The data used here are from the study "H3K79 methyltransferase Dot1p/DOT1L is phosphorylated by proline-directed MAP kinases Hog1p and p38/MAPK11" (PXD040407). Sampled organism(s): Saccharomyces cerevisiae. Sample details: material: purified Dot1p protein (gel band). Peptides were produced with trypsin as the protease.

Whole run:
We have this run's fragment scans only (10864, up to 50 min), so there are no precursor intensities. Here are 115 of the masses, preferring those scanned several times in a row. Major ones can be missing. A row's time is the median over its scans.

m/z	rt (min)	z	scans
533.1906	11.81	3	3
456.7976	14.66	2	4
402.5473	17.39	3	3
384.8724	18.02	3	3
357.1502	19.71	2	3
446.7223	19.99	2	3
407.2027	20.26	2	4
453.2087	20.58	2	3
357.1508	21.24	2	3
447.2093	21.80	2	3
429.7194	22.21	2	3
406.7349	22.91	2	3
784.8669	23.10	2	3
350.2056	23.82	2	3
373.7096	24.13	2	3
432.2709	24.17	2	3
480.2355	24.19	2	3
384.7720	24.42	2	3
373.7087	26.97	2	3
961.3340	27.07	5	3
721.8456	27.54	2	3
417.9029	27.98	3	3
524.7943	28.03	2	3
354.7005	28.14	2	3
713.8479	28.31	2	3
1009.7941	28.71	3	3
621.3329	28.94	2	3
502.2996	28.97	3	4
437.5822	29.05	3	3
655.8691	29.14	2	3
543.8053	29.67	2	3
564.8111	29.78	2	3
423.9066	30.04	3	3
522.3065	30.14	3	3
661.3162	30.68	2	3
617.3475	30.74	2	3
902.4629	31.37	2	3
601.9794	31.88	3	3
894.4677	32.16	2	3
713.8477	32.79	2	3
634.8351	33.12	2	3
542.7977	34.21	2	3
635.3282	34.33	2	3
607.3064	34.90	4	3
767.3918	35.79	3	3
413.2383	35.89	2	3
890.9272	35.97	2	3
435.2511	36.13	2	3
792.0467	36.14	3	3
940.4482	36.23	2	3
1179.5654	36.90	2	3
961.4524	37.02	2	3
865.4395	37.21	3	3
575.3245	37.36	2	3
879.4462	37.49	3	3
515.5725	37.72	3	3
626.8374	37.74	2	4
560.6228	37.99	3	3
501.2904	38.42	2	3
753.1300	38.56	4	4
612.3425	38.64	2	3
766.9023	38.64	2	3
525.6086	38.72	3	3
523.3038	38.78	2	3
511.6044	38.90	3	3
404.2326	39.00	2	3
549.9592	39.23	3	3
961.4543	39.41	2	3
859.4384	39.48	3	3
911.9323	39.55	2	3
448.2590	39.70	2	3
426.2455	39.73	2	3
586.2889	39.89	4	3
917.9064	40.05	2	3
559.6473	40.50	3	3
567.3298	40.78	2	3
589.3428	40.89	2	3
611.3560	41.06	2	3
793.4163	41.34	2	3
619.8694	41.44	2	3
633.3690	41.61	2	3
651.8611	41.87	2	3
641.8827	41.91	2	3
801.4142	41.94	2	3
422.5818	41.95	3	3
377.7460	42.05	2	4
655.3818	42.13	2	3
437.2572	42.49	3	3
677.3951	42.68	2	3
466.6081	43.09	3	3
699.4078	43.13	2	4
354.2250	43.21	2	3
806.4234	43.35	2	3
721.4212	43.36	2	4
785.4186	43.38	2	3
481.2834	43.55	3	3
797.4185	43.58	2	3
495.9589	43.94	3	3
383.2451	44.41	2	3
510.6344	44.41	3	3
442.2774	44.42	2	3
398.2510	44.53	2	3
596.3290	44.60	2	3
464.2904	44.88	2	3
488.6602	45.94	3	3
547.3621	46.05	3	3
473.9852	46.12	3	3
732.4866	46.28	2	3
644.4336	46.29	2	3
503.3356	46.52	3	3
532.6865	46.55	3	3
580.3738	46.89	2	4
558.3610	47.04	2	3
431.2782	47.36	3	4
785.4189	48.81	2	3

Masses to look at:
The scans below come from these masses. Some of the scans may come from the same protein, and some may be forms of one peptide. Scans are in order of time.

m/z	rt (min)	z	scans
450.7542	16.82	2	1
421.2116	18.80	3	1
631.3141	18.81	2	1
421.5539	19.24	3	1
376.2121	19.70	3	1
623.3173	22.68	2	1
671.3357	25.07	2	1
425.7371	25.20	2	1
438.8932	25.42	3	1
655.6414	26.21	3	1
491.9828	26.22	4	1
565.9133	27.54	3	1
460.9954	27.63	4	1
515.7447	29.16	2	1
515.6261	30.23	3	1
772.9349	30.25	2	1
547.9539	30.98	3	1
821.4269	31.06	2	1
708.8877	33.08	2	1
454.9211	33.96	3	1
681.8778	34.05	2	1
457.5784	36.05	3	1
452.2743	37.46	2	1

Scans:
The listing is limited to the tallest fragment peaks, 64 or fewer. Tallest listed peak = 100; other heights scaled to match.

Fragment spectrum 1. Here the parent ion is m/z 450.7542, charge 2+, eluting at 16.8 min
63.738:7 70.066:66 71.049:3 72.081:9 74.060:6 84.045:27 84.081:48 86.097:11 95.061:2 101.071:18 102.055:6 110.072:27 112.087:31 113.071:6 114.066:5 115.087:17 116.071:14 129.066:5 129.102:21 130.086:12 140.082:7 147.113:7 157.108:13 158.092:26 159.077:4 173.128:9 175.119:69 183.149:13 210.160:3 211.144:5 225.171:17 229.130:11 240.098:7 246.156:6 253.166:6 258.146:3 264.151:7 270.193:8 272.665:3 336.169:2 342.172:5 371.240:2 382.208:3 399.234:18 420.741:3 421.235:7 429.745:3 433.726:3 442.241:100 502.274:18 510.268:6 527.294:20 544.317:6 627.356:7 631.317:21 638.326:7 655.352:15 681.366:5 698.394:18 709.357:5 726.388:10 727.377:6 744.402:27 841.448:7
Fragment ions: 175.119 [y1]; 246.156 [y2]; 502.274 [y4]; 631.317 [y5]; 744.402 [y6]; 270.193 [b2]; 399.234 [b3]; 527.294 [b4]; 264.151 [b4++]; 655.352 [b5]; 726.388 [b6]; 157.108 [y1-H2O]; 158.092 [y1-NH3]; 229.130 [y2-NH3]; 727.377 [y6-NH3]; 253.166 [b2-NH3]; 382.208 [b3-NH3]; 510.268 [b4-NH3]; 638.326 [b5-NH3]; 709.357 [b6-NH3]; 371.240 [a3]; 627.356 [a5]; 698.394 [a6]; 442.241 [precursor-NH3++]; 84.045 [imm. E-H2O]; 86.097 [imm. L/I]; 101.071 [imm. Q]; 102.055 [imm. E]; 112.087 [imm. R-NH3]
Peptide call: RLEQQAR
Confidence: 0.99
Protein: RHO1 GDP-GTP exchange protein 2 (ROM2, P51862)

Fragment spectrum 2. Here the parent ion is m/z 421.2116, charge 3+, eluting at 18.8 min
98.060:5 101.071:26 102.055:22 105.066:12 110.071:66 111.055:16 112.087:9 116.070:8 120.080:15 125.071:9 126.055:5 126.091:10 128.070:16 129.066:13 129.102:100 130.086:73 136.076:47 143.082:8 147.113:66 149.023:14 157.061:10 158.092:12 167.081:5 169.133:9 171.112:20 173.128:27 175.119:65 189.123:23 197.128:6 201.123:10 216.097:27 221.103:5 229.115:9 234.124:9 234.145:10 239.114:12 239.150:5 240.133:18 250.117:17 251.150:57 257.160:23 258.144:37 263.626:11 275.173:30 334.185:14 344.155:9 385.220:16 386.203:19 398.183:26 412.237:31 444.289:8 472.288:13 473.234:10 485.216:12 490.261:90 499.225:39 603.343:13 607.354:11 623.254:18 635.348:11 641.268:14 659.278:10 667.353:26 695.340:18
Fragment ions: 147.113 [y1]; 275.173 [y2]; 490.261 [y4]; 603.343 [y5]; 251.150 [b2]; 398.183 [b3]; 485.216 [b4]; 659.278 [b6]; 129.102 [y1-H2O]; 130.086 [y1-NH3]; 257.160 [y2-H2O]; 258.144 [y2-NH3]; 385.220 [y3-H2O]; 386.203 [y3-NH3]; 473.234 [y4-NH3]; 334.185 [b3-CH4SO]; 641.268 [b6-H2O]; 344.155 [int. SQQ]; 101.071 [imm. Q]; 110.071 [imm. H]
Peptide call: LHM(ox)SSSLSQQK
Confidence: 0.99
Protein: RHO1 GDP-GTP exchange protein 2 (ROM2, P51862)

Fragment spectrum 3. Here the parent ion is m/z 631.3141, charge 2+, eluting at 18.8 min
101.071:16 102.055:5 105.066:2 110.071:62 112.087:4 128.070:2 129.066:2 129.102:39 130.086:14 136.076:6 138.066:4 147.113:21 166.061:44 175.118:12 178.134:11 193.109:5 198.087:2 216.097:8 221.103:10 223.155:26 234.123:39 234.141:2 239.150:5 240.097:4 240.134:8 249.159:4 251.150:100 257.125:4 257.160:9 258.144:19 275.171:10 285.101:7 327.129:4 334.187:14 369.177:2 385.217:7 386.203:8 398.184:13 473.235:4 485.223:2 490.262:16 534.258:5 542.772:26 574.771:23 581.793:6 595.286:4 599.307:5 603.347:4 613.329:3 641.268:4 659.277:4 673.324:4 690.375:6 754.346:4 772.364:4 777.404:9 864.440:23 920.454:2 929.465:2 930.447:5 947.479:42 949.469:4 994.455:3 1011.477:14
Same neutral mass as scan 2, at another charge and at about the same time. Recurring here: scan 2's b2, b3, b4, b6, y1, y2, y4 and y5.
Fragment ions: 147.113 [y1]; 275.171 [y2]; 490.262 [y4]; 603.347 [y5]; 690.375 [y6]; 777.404 [y7]; 864.440 [y8]; 1011.477 [y9]; 574.771 [y10++]; 251.150 [b2]; 398.184 [b3]; 485.223 [b4]; 659.277 [b6]; 772.364 [b7]; 129.102 [y1-H2O]; 130.086 [y1-NH3]; 257.160 [y2-H2O]; 258.144 [y2-NH3]; 385.217 [y3-H2O]; 386.203 [y3-NH3]; 473.235 [y4-NH3]; 947.479 [y9-CH4SO]; 994.455 [y9-NH3]; 542.772 [y10-CH4SO++]; 334.187 [b3-CH4SO]; 595.286 [b6-CH4SO]; 641.268 [b6-H2O]; 754.346 [b7-H2O]; 223.155 [a2]; 198.087 [int. SQ-H2O]; 216.097 [int. SQ]; 257.125 [int. QQ]; 285.101 [int. HM(ox)]; 101.071 [imm. Q]; 110.071 [imm. H]
Peptide call: LHM(ox)SSSLSQQK
Confidence: 0.99
Protein: RHO1 GDP-GTP exchange protein 2 (ROM2, P51862)

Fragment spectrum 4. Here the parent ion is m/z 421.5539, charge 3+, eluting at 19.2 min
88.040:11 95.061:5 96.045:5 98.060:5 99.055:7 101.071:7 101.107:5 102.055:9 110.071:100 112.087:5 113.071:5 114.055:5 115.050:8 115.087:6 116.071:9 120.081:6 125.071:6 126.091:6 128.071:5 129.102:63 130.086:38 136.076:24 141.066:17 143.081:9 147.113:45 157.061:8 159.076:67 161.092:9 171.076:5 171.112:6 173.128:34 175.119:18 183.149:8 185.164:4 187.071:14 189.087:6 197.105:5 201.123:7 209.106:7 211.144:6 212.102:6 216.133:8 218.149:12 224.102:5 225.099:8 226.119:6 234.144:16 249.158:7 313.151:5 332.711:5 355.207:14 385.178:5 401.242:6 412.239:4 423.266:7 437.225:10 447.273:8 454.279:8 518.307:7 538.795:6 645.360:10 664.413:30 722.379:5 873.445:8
Fragment ions: 147.113 [y1]; 218.149 [y2]; 355.207 [y3]; 454.279 [y4]; 664.413 [y6]; 332.711 [y6++]; 401.242 [y7++]; 538.795 [y10++]; 187.071 [b2]; 129.102 [y1-H2O]; 130.086 [y1-NH3]; 201.123 [y2-NH3]; 88.040 [a1]; 159.076 [a2]; 161.092 [int. TS-CO]; 171.076 [int. TS-H2O]; 183.149 [int. PI-CO]; 189.087 [int. TS]; 197.105 [int. SH-CO]; 211.144 [int. PI]; 225.099 [int. SH]; 447.273 [int. HPIV]; 518.307 [int. PIVHA]; 101.107 [imm. K]; 110.071 [imm. H]
Peptide call: DATSSHPIVHAK
Confidence: 0.99
Protein: RHO1 GDP-GTP exchange protein 2 (ROM2, P51862)

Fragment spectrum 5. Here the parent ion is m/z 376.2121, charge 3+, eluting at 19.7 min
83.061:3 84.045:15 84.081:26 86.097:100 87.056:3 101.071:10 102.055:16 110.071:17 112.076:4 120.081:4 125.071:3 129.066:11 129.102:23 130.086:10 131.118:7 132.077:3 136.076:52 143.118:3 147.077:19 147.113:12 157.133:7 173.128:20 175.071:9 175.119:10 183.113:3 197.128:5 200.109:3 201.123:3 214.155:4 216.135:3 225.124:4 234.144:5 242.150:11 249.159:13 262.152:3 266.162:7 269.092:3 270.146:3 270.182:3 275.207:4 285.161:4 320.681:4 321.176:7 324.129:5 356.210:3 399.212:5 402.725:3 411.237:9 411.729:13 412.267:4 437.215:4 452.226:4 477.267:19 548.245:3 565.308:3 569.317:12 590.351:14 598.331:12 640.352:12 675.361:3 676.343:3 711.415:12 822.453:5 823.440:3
Fragment ions: 147.113 [y1]; 275.207 [y2]; 412.267 [y3]; 598.331 [y5]; 711.415 [y6]; 356.210 [y6++]; 175.071 [b2]; 129.102 [y1-H2O]; 130.086 [y1-NH3]; 262.152 [y4-H2O++]; 822.453 [y7-NH3]; 411.237 [y7-H2O++]; 411.729 [y7-NH3++]; 270.146 [b3-H2O]; 147.077 [a2]; 324.129 [int. GEH]; 437.215 [int. LGEH]; 452.226 [int. GEHK]; 84.045 [imm. E-H2O]; 84.081 [imm. K-NH3]; 86.097 [imm. L/I]; 101.071 [imm. Q]; 102.055 [imm. E]; 110.071 [imm. H]
Peptide call: SSIQLGEHKK
Confidence: 0.99
Protein: RHO1 GDP-GTP exchange protein 2 (ROM2, P51862)

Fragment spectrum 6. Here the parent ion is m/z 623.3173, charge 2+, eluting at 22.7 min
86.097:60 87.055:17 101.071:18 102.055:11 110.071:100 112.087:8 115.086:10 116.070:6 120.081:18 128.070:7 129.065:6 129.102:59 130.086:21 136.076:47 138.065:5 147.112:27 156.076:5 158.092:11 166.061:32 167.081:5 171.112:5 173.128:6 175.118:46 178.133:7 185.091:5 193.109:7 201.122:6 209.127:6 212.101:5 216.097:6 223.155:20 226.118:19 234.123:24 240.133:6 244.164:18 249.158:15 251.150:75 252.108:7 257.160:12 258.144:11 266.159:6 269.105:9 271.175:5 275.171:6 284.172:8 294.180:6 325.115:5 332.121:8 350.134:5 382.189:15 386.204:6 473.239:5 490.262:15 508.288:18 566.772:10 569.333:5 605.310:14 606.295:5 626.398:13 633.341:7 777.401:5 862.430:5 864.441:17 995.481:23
Compared with scan 2, the neutral mass is about 15.99 Da lighter. The peaks in common include that scan's b2, y1, y2 and y4. Shifted by that mass: scan 2's b3 to 382.189.
Fragment ions: 147.112 [y1]; 275.171 [y2]; 490.262 [y4]; 777.401 [y7]; 864.441 [y8]; 995.481 [y9]; 566.772 [y10++]; 251.150 [b2]; 382.189 [b3]; 129.102 [y1-H2O]; 130.086 [y1-NH3]; 257.160 [y2-H2O]; 258.144 [y2-NH3]; 386.204 [y3-NH3]; 473.239 [y4-NH3]; 223.155 [a2]; 173.128 [int. SL-CO]; 201.122 [int. SL]; 216.097 [int. SQ]; 269.105 [int. HM]; 86.097 [imm. L/I]; 101.071 [imm. Q]; 110.071 [imm. H]
Peptide call: LHMSSSLSQQK
Confidence: 0.99
Protein: RHO1 GDP-GTP exchange protein 2 (ROM2, P51862)

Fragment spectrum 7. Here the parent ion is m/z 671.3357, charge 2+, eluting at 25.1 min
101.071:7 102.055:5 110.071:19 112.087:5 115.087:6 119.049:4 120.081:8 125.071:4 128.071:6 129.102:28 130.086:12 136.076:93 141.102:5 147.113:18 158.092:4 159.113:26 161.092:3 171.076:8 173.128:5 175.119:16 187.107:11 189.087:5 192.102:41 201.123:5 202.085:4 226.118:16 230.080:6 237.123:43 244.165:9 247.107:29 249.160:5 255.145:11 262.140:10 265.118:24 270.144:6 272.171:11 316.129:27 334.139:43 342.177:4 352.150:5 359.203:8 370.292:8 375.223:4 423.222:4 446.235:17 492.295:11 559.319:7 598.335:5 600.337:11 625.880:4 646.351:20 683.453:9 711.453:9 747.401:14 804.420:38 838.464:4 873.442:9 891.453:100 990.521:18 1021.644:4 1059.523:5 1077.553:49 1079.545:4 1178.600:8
Fragment ions: 175.119 [y1]; 272.171 [y2]; 359.203 [y3]; 446.235 [y4]; 559.319 [y5]; 646.351 [y6]; 747.401 [y7]; 804.420 [y8]; 891.453 [y9]; 990.521 [y10]; 1077.553 [y11]; 1178.600 [y12]; 265.118 [b2]; 352.150 [b3]; 158.092 [y1-NH3]; 255.145 [y2-NH3]; 342.177 [y3-NH3]; 873.442 [y9-H2O]; 247.107 [b2-H2O]; 334.139 [b3-H2O]; 237.123 [a2]; 159.113 [int. SV-CO]; 161.092 [int. TS-CO]; 171.076 [int. TS-H2O]; 173.128 [int. SL-CO]; 187.107 [int. SV]; 189.087 [int. TS]; 201.123 [int. SL]; 112.087 [imm. R-NH3]; 136.076 [imm. Y]
Peptide call: YTSVSGTSLSSPR
Confidence: 0.99
Protein: RHO1 GDP-GTP exchange protein 2 (ROM2, P51862)

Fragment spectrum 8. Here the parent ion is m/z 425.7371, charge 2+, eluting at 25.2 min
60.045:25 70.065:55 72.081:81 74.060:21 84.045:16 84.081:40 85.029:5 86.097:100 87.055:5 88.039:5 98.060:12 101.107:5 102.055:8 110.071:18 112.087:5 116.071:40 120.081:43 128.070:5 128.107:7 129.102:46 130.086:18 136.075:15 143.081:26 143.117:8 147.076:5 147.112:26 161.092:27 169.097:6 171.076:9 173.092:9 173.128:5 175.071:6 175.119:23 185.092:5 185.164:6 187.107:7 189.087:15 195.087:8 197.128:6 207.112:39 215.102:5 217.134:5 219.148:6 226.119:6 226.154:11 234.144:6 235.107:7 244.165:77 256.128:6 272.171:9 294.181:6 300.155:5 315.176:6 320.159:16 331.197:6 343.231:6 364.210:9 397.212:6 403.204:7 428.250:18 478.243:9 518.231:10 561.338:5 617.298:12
Fragment ions: 147.112 [y1]; 244.165 [y2]; 343.231 [y3]; 561.338 [y5]; 189.087 [b2]; 129.102 [y1-H2O]; 130.086 [y1-NH3]; 226.154 [y2-H2O]; 171.076 [b2-H2O]; 60.045 [a1]; 161.092 [a2]; 320.159 [int. TAF]; 70.065 [imm. P]; 72.081 [imm. V]; 74.060 [imm. T]; 84.081 [imm. K-NH3]; 101.107 [imm. K]; 120.081 [imm. F]
Peptide call: STTAFVPK
Confidence: 0.99
Protein: RHO1 GDP-GTP exchange protein 2 (ROM2, P51862)

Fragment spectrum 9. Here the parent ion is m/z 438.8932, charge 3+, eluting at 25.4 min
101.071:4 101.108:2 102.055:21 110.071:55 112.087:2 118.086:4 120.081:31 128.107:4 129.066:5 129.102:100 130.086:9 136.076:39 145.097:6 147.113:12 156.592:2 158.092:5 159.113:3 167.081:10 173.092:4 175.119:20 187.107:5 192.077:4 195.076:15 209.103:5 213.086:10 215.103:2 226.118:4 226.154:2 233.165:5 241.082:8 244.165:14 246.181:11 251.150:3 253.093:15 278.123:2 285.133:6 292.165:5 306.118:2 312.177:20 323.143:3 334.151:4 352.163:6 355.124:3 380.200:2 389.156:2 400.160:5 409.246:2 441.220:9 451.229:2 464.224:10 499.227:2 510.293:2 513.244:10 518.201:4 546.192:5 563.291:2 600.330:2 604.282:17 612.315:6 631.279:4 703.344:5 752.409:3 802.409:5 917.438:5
Fragment ions: 175.119 [y1]; 312.177 [y2]; 156.592 [y2++]; 441.220 [y3]; 604.282 [y4]; 703.344 [y5]; 917.438 [y7]; 513.244 [b4]; 612.315 [b5]; 158.092 [y1-NH3]; 233.165 [a2]; 352.163 [int. HDV]; 400.160 [int. FHD]; 451.229 [int. HDVV]; 499.227 [int. FHDV]; 102.055 [imm. E]; 110.071 [imm. H]; 112.087 [imm. R-NH3]; 120.081 [imm. F]; 136.076 [imm. Y]
Peptide call: LFHDVVYEHR
Confidence: 0.99
Protein: RHO1 GDP-GTP exchange protein 2 (ROM2, P51862)

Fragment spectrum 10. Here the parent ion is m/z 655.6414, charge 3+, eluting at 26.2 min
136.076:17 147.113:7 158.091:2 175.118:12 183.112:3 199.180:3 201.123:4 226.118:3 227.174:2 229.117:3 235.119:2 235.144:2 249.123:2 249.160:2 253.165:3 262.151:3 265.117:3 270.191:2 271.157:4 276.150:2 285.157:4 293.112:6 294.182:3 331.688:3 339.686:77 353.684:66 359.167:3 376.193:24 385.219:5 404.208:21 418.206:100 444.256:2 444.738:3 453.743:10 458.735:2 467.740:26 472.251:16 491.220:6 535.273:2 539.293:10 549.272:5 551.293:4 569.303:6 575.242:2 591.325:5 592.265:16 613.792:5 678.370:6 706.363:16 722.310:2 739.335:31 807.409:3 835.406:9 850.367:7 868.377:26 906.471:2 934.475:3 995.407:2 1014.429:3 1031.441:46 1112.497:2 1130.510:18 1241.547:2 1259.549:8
Fragment ions: 175.118 [y1]; 262.151 [y2]; 376.193 [y3]; 491.220 [y4]; 592.265 [y5]; 739.335 [y6]; 868.377 [y7]; 1031.441 [y8]; 1130.510 [y9]; 1259.549 [y10]; 270.191 [b2]; 385.219 [b3]; 472.251 [b4]; 569.303 [b5]; 285.157 [b5++]; 706.363 [b6]; 353.684 [b6++]; 835.406 [b7]; 418.206 [b7++]; 934.475 [b8]; 467.740 [b8++]; 549.272 [b9++]; 613.792 [b10++]; 158.091 [y1-NH3]; 359.167 [y3-NH3]; 575.242 [y5-NH3]; 722.310 [y6-NH3]; 850.367 [y7-H2O]; 1112.497 [y9-H2O]; 1241.547 [y10-H2O]; 253.165 [b2-NH3]; 551.293 [b5-H2O]; 276.150 [b5-H2O++]; 458.735 [b8-H2O++]; 444.256 [a4]; 678.370 [a6]; 807.409 [a7]; 906.471 [a8]; 201.123 [int. EV-CO]; 229.117 [int. EV]; 235.119 [int. PH]; 249.123 [int. FT]; 265.117 [int. YE-CO]; 293.112 [int. YE]; 136.076 [imm. Y]
Peptide call: LRDSPHEVYEFTDNSR
Confidence: 0.99
Protein: RHO1 GDP-GTP exchange protein 2 (ROM2, P51862)

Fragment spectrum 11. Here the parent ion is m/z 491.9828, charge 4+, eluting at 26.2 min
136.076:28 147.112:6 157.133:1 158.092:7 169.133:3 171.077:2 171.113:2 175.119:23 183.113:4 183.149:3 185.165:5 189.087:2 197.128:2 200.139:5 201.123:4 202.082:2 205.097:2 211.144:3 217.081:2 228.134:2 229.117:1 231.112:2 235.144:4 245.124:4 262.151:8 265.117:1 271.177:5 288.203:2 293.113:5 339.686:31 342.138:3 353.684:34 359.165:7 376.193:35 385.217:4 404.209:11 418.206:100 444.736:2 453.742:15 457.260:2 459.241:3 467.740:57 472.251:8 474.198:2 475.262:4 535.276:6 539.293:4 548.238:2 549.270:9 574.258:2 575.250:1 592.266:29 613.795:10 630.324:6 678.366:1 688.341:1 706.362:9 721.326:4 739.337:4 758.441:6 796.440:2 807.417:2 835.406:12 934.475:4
The same neutral mass as scan 10, at another charge and at about the same time. The peaks in common include scan 10's b8++, b9++, b10++, y1, y2, y3, y5 and y6.
Fragment ions: 175.119 [y1]; 262.151 [y2]; 376.193 [y3]; 592.266 [y5]; 739.337 [y6]; 385.217 [b3]; 472.251 [b4]; 706.362 [b6]; 353.684 [b6++]; 835.406 [b7]; 418.206 [b7++]; 934.475 [b8]; 467.740 [b8++]; 549.270 [b9++]; 613.795 [b10++]; 158.092 [y1-NH3]; 245.124 [y2-NH3]; 359.165 [y3-NH3]; 474.198 [y4-NH3]; 574.258 [y5-H2O]; 721.326 [y6-H2O]; 678.366 [a6]; 189.087 [int. TD-CO]; 201.123 [int. EV-CO]; 202.082 [int. NS]; 217.081 [int. TD]; 229.117 [int. EV]; 265.117 [int. YE-CO]; 293.113 [int. YE]; 136.076 [imm. Y]
Peptide call: LRDSPHEVYEFTDNSR
Confidence: 0.99
Protein: RHO1 GDP-GTP exchange protein 2 (ROM2, P51862)

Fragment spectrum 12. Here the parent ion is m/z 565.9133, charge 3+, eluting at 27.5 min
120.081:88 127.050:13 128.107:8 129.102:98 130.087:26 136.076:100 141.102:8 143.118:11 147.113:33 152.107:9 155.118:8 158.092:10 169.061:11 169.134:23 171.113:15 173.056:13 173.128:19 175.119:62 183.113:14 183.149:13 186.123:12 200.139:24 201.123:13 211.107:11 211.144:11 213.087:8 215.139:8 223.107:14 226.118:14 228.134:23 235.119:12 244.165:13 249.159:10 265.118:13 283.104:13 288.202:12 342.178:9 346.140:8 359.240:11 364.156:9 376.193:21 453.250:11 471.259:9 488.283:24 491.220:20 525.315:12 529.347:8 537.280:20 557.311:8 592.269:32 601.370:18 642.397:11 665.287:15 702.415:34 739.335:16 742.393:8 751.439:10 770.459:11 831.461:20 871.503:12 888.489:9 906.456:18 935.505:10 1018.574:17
Compared with scan 11, the neutral mass is about 269.18 Da lighter. Recurring here: that scan's y1, y3, y5 and y6. Moved by the same mass: that scan's b8 to 665.287 (b6 here).
Fragment ions: 175.119 [y1]; 376.193 [y3]; 491.220 [y4]; 592.269 [y5]; 739.335 [y6]; 665.287 [b6]; 158.092 [y1-NH3]; 120.081 [imm. F]; 136.076 [imm. Y]
Peptide call: DSPHEVYEFTDNSR
Confidence: 0.90
Protein: RHO1 GDP-GTP exchange protein 2 (ROM2, P51862)
Apparently also in the isolation window: GDQETIEALR, charge 2, m/z 566.29; its peaks: 173.056 [b2]; 288.202 [y2]; 359.240 [y3]; 488.283 [y4]; 702.415 [y6]; 831.461 [y7]

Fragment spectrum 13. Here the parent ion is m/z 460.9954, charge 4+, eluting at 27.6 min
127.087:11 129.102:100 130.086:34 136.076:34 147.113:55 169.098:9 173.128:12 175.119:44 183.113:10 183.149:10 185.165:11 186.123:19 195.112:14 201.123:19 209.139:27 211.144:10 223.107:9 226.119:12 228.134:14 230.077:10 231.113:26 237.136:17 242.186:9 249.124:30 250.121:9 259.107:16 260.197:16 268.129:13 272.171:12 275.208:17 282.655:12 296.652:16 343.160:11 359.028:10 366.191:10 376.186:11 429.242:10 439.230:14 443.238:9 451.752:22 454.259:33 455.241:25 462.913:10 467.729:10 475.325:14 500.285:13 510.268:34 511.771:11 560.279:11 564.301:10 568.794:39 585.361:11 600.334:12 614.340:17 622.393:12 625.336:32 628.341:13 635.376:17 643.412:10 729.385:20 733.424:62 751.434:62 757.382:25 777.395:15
Fragment ions: 175.119 [y1]; 454.259 [y7++]; 511.771 [y8++]; 568.794 [y9++]; 625.336 [y10++]; 462.913 [y11+++]; 729.385 [y12++]; 237.136 [b2]; 455.241 [b4]; 296.652 [b5++]; 467.729 [b8++]; 614.340 [y5-NH3]; 777.395 [y6-NH3]; 560.279 [y9-NH3++]; 366.191 [b3-H2O]; 209.139 [a2]; 343.160 [int. IND]; 136.076 [imm. Y]
Peptide call: HVFAHINDIYSVNRR
Confidence: 0.99
Protein: RHO1 GDP-GTP exchange protein 2 (ROM2, P51862)

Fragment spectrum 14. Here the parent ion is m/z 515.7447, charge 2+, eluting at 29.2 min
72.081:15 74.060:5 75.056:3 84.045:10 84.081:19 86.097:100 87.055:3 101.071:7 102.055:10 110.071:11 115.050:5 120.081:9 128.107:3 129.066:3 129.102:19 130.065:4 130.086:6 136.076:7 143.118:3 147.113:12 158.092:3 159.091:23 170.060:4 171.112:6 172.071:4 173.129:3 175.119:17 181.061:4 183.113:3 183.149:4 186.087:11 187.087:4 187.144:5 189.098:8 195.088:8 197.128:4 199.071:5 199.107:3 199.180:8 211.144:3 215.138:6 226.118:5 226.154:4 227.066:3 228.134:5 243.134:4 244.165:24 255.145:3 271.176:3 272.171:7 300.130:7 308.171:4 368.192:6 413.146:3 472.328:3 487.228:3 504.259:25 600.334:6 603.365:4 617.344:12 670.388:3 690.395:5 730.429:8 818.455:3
Fragment ions: 147.113 [y1]; 244.165 [y2]; 600.334 [y5]; 129.102 [y1-H2O]; 130.086 [y1-NH3]; 226.154 [y2-H2O]; 227.066 [b2-H2O]; 413.146 [b3-H2O]; 102.055 [a1]; 84.045 [imm. E-H2O]; 84.081 [imm. K-NH3]; 86.097 [imm. L/I]; 87.055 [imm. N]; 159.091 [imm. W]
Peptide call: EDWENLPK
Confidence: 0.90
Protein: RHO1 GDP-GTP exchange protein 2 (ROM2, P51862)

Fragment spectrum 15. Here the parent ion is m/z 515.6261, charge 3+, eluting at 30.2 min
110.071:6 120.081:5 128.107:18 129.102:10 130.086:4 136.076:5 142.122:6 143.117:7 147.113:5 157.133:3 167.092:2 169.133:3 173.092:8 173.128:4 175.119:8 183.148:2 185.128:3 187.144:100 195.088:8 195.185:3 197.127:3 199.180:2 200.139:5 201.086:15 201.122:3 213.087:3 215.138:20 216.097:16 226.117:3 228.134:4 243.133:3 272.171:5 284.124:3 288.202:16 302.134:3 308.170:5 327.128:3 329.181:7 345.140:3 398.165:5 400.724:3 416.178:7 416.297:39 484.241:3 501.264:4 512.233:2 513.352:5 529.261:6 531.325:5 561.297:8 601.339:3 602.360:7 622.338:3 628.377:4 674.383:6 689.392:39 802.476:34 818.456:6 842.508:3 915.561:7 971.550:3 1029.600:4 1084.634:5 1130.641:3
Fragment ions: 147.113 [y1]; 416.297 [y3]; 531.325 [y4]; 602.360 [y5]; 689.392 [y6]; 802.476 [y7]; 915.561 [y8]; 1029.600 [y9]; 1130.641 [y10]; 215.138 [b2]; 129.102 [y1-H2O]; 130.086 [y1-NH3]; 200.139 [y3-NH3++]; 197.127 [b2-H2O]; 187.144 [a2]; 157.133 [int. LA-CO]; 173.092 [int. AE-CO]; 173.128 [int. IS-CO]; 185.128 [int. LA]; 201.086 [int. AE]; 201.122 [int. IS]; 216.097 [int. TN]; 228.134 [int. NI]; 284.124 [int. AET-H2O]; 302.134 [int. AET]; 327.128 [int. ETN-H2O]; 329.181 [int. TNI]; 345.140 [int. ETN]; 416.178 [int. AETN]
Peptide call: TLAETNIISADIRK
Confidence: 0.99
Protein: RHO1 GDP-GTP exchange protein 2 (ROM2, P51862)

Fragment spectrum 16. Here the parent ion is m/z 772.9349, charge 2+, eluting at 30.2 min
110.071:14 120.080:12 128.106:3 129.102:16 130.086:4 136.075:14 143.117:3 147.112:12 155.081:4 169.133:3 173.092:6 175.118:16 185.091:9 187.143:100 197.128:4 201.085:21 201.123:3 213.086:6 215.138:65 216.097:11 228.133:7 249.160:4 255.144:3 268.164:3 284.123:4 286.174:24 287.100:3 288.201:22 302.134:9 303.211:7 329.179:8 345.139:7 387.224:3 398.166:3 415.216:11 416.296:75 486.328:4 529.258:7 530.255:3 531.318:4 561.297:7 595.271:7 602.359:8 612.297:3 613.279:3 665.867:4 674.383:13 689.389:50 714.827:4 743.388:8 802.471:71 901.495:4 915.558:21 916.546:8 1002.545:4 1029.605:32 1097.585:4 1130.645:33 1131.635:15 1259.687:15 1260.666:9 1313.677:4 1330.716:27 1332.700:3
Same neutral mass as scan 15, in a different charge state and at about the same time. Recurring here: scan 15's y3, y4, y5, y6, y7, y8, y9 and y10.
Fragment ions: 147.112 [y1]; 303.211 [y2]; 416.296 [y3]; 531.318 [y4]; 602.359 [y5]; 689.389 [y6]; 802.471 [y7]; 915.558 [y8]; 1029.605 [y9]; 1130.645 [y10]; 1259.687 [y11]; 1330.716 [y12]; 665.867 [y12++]; 215.138 [b2]; 286.174 [b3]; 415.216 [b4]; 743.388 [b7]; 129.102 [y1-H2O]; 130.086 [y1-NH3]; 197.128 [b2-H2O]; 268.164 [b3-H2O]; 612.297 [b6-H2O]; 613.279 [b6-NH3]; 187.143 [a2]; 387.224 [a4]; 173.092 [int. AE-CO]; 201.085 [int. AE]; 201.123 [int. IS]; 216.097 [int. TN]; 228.133 [int. NI]; 284.123 [int. AET-H2O]; 302.134 [int. AET]; 329.179 [int. TNI]; 345.139 [int. ETN]
Peptide call: TLAETNIISADIRK
Confidence: 0.99
Protein: RHO1 GDP-GTP exchange protein 2 (ROM2, P51862)

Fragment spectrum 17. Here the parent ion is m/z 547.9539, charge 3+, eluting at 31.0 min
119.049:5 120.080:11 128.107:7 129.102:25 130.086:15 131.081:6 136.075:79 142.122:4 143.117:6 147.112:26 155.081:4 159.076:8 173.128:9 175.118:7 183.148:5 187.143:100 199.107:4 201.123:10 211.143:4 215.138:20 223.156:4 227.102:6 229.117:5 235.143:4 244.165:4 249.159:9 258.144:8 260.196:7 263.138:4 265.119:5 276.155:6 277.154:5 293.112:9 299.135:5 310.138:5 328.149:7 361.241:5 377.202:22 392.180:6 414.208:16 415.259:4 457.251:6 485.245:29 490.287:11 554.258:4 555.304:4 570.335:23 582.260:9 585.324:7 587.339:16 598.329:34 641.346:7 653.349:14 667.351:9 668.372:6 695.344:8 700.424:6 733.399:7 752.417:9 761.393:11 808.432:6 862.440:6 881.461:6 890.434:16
Fragment ions: 147.112 [y1]; 276.155 [y2]; 377.202 [y3]; 490.287 [y4]; 653.349 [y5]; 752.417 [y6]; 881.461 [y7]; 414.208 [b3]; 485.245 [b4]; 598.329 [b5]; 761.393 [b6]; 890.434 [b7]; 129.102 [y1-H2O]; 130.086 [y1-NH3]; 258.144 [y2-H2O]; 457.251 [a4]; 570.335 [a5]; 733.399 [a6]; 862.440 [a7]; 392.180 [int. YEV]; 136.075 [imm. Y]
Peptide call: RQEAIYEVYITEK
Confidence: 0.99
Protein: RHO1 GDP-GTP exchange protein 2 (ROM2, P51862)

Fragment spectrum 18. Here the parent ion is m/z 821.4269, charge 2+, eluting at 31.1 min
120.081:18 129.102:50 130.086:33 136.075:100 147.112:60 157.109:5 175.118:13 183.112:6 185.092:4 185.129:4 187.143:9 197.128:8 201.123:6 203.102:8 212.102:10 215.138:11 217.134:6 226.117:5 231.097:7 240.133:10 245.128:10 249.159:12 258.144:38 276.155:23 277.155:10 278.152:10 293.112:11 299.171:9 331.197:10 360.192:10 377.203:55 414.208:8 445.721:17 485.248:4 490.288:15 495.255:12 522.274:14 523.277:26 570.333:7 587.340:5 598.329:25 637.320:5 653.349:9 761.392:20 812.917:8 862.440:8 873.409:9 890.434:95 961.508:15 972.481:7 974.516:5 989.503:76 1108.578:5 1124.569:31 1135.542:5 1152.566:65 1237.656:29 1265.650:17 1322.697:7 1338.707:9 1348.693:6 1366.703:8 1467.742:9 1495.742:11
The same neutral mass as scan 17, at another charge and at about the same time. The peaks in common include that scan's b5, b6, b7, y1, y2, y3, y4 and y5.
Fragment ions: 147.112 [y1]; 276.155 [y2]; 377.203 [y3]; 490.288 [y4]; 653.349 [y5]; 414.208 [b3]; 485.248 [b4]; 598.329 [b5]; 761.392 [b6]; 890.434 [b7]; 445.721 [b7++]; 989.503 [b8]; 495.255 [b8++]; 1152.566 [b9]; 1265.650 [b10]; 1366.703 [b11]; 1495.742 [b12]; 129.102 [y1-H2O]; 130.086 [y1-NH3]; 258.144 [y2-H2O]; 1467.742 [y12-H2O]; 873.409 [b7-NH3]; 972.481 [b8-NH3]; 1135.542 [b9-NH3]; 1348.693 [b11-H2O]; 570.333 [a5]; 862.440 [a7]; 961.508 [a8]; 1124.569 [a9]; 1237.656 [a10]; 1338.707 [a11]; 812.917 [precursor-NH3++]; 185.129 [int. AI]; 187.143 [int. IT-CO]; 197.128 [int. IT-H2O]; 203.102 [int. TE-CO]; 215.138 [int. IT]; 231.097 [int. TE]; 249.159 [int. IY-CO]; 277.155 [int. IY]; 293.112 [int. YE]; 136.075 [imm. Y]
Peptide call: RQEAIYEVYITEK
Confidence: 0.99
Protein: RHO1 GDP-GTP exchange protein 2 (ROM2, P51862)

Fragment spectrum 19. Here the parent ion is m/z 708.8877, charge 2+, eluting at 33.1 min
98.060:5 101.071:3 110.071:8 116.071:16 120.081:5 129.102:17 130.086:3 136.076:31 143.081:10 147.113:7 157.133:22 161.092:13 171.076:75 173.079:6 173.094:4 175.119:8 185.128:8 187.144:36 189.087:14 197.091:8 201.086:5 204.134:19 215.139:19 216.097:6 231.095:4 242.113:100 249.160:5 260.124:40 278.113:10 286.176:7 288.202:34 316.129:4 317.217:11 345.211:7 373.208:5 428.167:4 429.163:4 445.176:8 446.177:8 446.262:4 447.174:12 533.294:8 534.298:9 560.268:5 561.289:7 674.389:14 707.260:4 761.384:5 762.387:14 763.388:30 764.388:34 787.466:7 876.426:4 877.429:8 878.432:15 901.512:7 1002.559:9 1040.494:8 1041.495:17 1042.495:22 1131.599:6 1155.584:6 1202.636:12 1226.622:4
Compared with scan 16, this peptide measures about 128.09 Da lighter. Recurring here: scan 16's b2 and b3. Shifted by that mass: scan 16's y2 to 175.119 (y1 here), y3 to 288.202 (y2 here), y7 to 674.389 (y6 here), y8 to 787.466 (y7 here), y9 to 901.512 (y8 here).
Fragment ions: 175.119 [y1]; 288.202 [y2]; 674.389 [y6]; 787.466 [y7]; 901.512 [y8]; 1002.559 [y9]; 1131.599 [y10]; 1202.636 [y11]; 215.139 [b2]; 286.176 [b3]; 187.144 [a2]
Peptide call: TLAETNIISADIR
Confidence: 0.99
Protein: RHO1 GDP-GTP exchange protein 2 (ROM2, P51862)

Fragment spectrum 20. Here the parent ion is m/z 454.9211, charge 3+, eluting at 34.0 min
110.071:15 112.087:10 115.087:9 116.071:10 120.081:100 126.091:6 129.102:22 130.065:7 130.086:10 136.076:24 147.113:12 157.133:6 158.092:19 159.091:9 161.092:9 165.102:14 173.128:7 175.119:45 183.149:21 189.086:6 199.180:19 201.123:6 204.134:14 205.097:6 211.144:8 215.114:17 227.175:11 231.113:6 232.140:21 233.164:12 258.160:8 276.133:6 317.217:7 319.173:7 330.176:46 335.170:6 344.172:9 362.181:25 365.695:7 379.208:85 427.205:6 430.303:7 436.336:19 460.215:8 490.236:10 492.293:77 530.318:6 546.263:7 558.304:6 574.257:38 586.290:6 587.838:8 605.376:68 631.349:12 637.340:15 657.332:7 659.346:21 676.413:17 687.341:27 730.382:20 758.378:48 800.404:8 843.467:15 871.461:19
Fragment ions: 175.119 [y1]; 232.140 [y2]; 379.208 [y3]; 492.293 [y4]; 605.376 [y5]; 676.413 [y6]; 587.838 [y10++]; 631.349 [y11++]; 189.086 [b2]; 460.215 [b4]; 574.257 [b5]; 687.341 [b6]; 344.172 [b6++]; 758.378 [b7]; 871.461 [b8]; 158.092 [y1-NH3]; 215.114 [y2-NH3]; 362.181 [y3-NH3]; 335.170 [b6-H2O++]; 161.092 [a2]; 546.263 [a5]; 659.346 [a6]; 730.382 [a7]; 843.467 [a8]; 199.180 [int. LL-CO]; 205.097 [int. FG]; 227.175 [int. LL]; 112.087 [imm. R-NH3]; 120.081 [imm. F]
Peptide call: TSDRNLALLFGR
Confidence: 0.99
Protein: RHO1 GDP-GTP exchange protein 2 (ROM2, P51862)

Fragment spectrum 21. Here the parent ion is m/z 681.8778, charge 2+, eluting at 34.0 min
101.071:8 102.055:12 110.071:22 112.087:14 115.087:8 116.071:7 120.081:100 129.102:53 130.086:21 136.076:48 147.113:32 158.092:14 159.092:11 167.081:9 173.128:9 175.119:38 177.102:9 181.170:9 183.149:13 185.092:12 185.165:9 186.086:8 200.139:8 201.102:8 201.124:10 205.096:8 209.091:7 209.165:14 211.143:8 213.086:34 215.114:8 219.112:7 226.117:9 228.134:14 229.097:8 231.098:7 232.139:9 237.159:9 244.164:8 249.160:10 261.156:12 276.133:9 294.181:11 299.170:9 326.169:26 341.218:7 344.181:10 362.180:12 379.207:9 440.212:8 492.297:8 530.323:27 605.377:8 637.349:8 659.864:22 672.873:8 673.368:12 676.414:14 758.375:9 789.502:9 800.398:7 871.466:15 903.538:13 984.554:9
Same neutral mass as scan 20, in a different charge state and at about the same time. Shared peaks include that scan's b7, b8, y1, y2, y3, y4, y5 and y6.
Fragment ions: 175.119 [y1]; 232.139 [y2]; 379.207 [y3]; 492.297 [y4]; 605.377 [y5]; 676.414 [y6]; 789.502 [y7]; 903.538 [y8]; 530.323 [y9++]; 344.181 [b6++]; 758.375 [b7]; 871.466 [b8]; 984.554 [b9]; 158.092 [y1-NH3]; 215.114 [y2-NH3]; 362.180 [y3-NH3]; 672.873 [precursor-H2O++]; 673.368 [precursor-NH3++]; 299.170 [int. NLA]; 112.087 [imm. R-NH3]; 120.081 [imm. F]
Peptide call: TSDRNLALLFGR
Confidence: 0.99
Protein: RHO1 GDP-GTP exchange protein 2 (ROM2, P51862)

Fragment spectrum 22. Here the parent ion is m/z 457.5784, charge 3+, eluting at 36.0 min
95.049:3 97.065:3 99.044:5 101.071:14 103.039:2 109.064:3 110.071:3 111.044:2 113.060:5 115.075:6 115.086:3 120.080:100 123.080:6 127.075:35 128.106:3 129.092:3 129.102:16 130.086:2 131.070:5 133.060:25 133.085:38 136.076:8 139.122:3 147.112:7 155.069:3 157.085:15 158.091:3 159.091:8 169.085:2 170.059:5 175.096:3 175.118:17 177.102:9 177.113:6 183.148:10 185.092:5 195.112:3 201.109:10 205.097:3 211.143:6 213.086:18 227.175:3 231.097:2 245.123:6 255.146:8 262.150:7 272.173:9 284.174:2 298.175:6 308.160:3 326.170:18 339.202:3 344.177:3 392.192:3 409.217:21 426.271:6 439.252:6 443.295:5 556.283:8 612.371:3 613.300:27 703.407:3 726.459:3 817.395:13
Fragment ions: 175.118 [y1]; 262.150 [y2]; 409.217 [y3]; 556.283 [y4]; 613.300 [y5]; 817.395 [y7]; 426.271 [b4]; 158.091 [y1-NH3]; 245.123 [y2-NH3]; 392.192 [y3-NH3]; 298.175 [int. SPL]; 339.202 [int. PLQ]; 101.071 [imm. Q]; 120.080 [imm. F]
Peptide call: KSPLQGFGFFSR
Confidence: 0.99
Protein: RHO1 GDP-GTP exchange protein 2 (ROM2, P51862)

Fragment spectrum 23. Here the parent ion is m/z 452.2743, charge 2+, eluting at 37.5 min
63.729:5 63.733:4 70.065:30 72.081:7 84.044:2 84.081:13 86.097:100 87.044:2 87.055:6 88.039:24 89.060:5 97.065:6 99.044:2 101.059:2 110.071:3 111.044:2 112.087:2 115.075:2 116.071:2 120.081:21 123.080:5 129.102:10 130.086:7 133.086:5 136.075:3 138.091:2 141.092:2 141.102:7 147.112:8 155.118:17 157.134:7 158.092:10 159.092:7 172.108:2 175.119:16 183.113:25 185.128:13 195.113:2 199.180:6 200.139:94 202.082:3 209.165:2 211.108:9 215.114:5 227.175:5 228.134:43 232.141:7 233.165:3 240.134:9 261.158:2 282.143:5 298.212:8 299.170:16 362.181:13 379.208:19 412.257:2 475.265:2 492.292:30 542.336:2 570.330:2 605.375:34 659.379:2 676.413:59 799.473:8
Relative to scan 21, the neutral mass is about 459.21 Da lighter. Recurring here: that scan's y1, y2, y3, y4, y5 and y6. Moved by the same mass: scan 21's b7 to 299.170 (b3 here), b8 to 412.257 (b4 here).
Fragment ions: 175.119 [y1]; 232.141 [y2]; 379.208 [y3]; 492.292 [y4]; 605.375 [y5]; 676.413 [y6]; 228.134 [b2]; 299.170 [b3]; 412.257 [b4]; 158.092 [y1-NH3]; 215.114 [y2-NH3]; 362.181 [y3-NH3]; 475.265 [y4-NH3]; 211.108 [b2-NH3]; 282.143 [b3-NH3]; 87.055 [a1]; 200.139 [a2]; 157.134 [int. LA-CO]; 185.128 [int. LA]; 199.180 [int. LL-CO]; 227.175 [int. LL]; 233.165 [int. LF-CO]; 261.158 [int. LF]; 298.212 [int. LAL]; 86.097 [imm. L/I]; 112.087 [imm. R-NH3]; 120.081 [imm. F]
Peptide call: NLALLFGR
Confidence: 0.99
Protein: RHO1 GDP-GTP exchange protein 2 (ROM2, P51862)

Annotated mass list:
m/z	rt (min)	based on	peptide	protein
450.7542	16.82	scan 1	RLEQQAR	ROM2
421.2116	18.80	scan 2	LHM(ox)SSSLSQQK	ROM2
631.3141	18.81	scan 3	LHM(ox)SSSLSQQK	ROM2
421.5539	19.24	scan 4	DATSSHPIVHAK	ROM2
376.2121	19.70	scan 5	SSIQLGEHKK	ROM2
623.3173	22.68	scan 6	LHMSSSLSQQK	ROM2
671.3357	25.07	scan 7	YTSVSGTSLSSPR	ROM2
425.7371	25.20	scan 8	STTAFVPK	ROM2
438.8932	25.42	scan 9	LFHDVVYEHR	ROM2
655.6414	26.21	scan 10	LRDSPHEVYEFTDNSR	ROM2
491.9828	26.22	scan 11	LRDSPHEVYEFTDNSR	ROM2
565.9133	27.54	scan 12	DSPHEVYEFTDNSR	ROM2
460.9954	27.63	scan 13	HVFAHINDIYSVNRR	ROM2
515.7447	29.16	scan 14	EDWENLPK	ROM2
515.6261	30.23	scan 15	TLAETNIISADIRK	ROM2
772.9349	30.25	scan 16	TLAETNIISADIRK	ROM2
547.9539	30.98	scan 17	RQEAIYEVYITEK	ROM2
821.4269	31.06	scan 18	RQEAIYEVYITEK	ROM2
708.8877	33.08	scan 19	TLAETNIISADIR	ROM2
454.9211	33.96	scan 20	TSDRNLALLFGR	ROM2
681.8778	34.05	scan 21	TSDRNLALLFGR	ROM2
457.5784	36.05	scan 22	KSPLQGFGFFSR	ROM2
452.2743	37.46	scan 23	NLALLFGR	ROM2

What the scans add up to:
- Scans 1, 2, 3, 4, 5, 6, 7, 8, 9, 10, 11, 12, 13, 14, 15, 16, 17, 18, 19, 20, 21, 22 and 23: 17 peptides of RHO1 GDP-GTP exchange protein 2 (ROM2, P51862). These scans cover residues 132-143, 182-189, 222-233, 381-393, 430-439, 463-474, 481-506, 561-571, 608-614, 648-655, 660-672, 688-701 and 706-720 of its 1356 residues.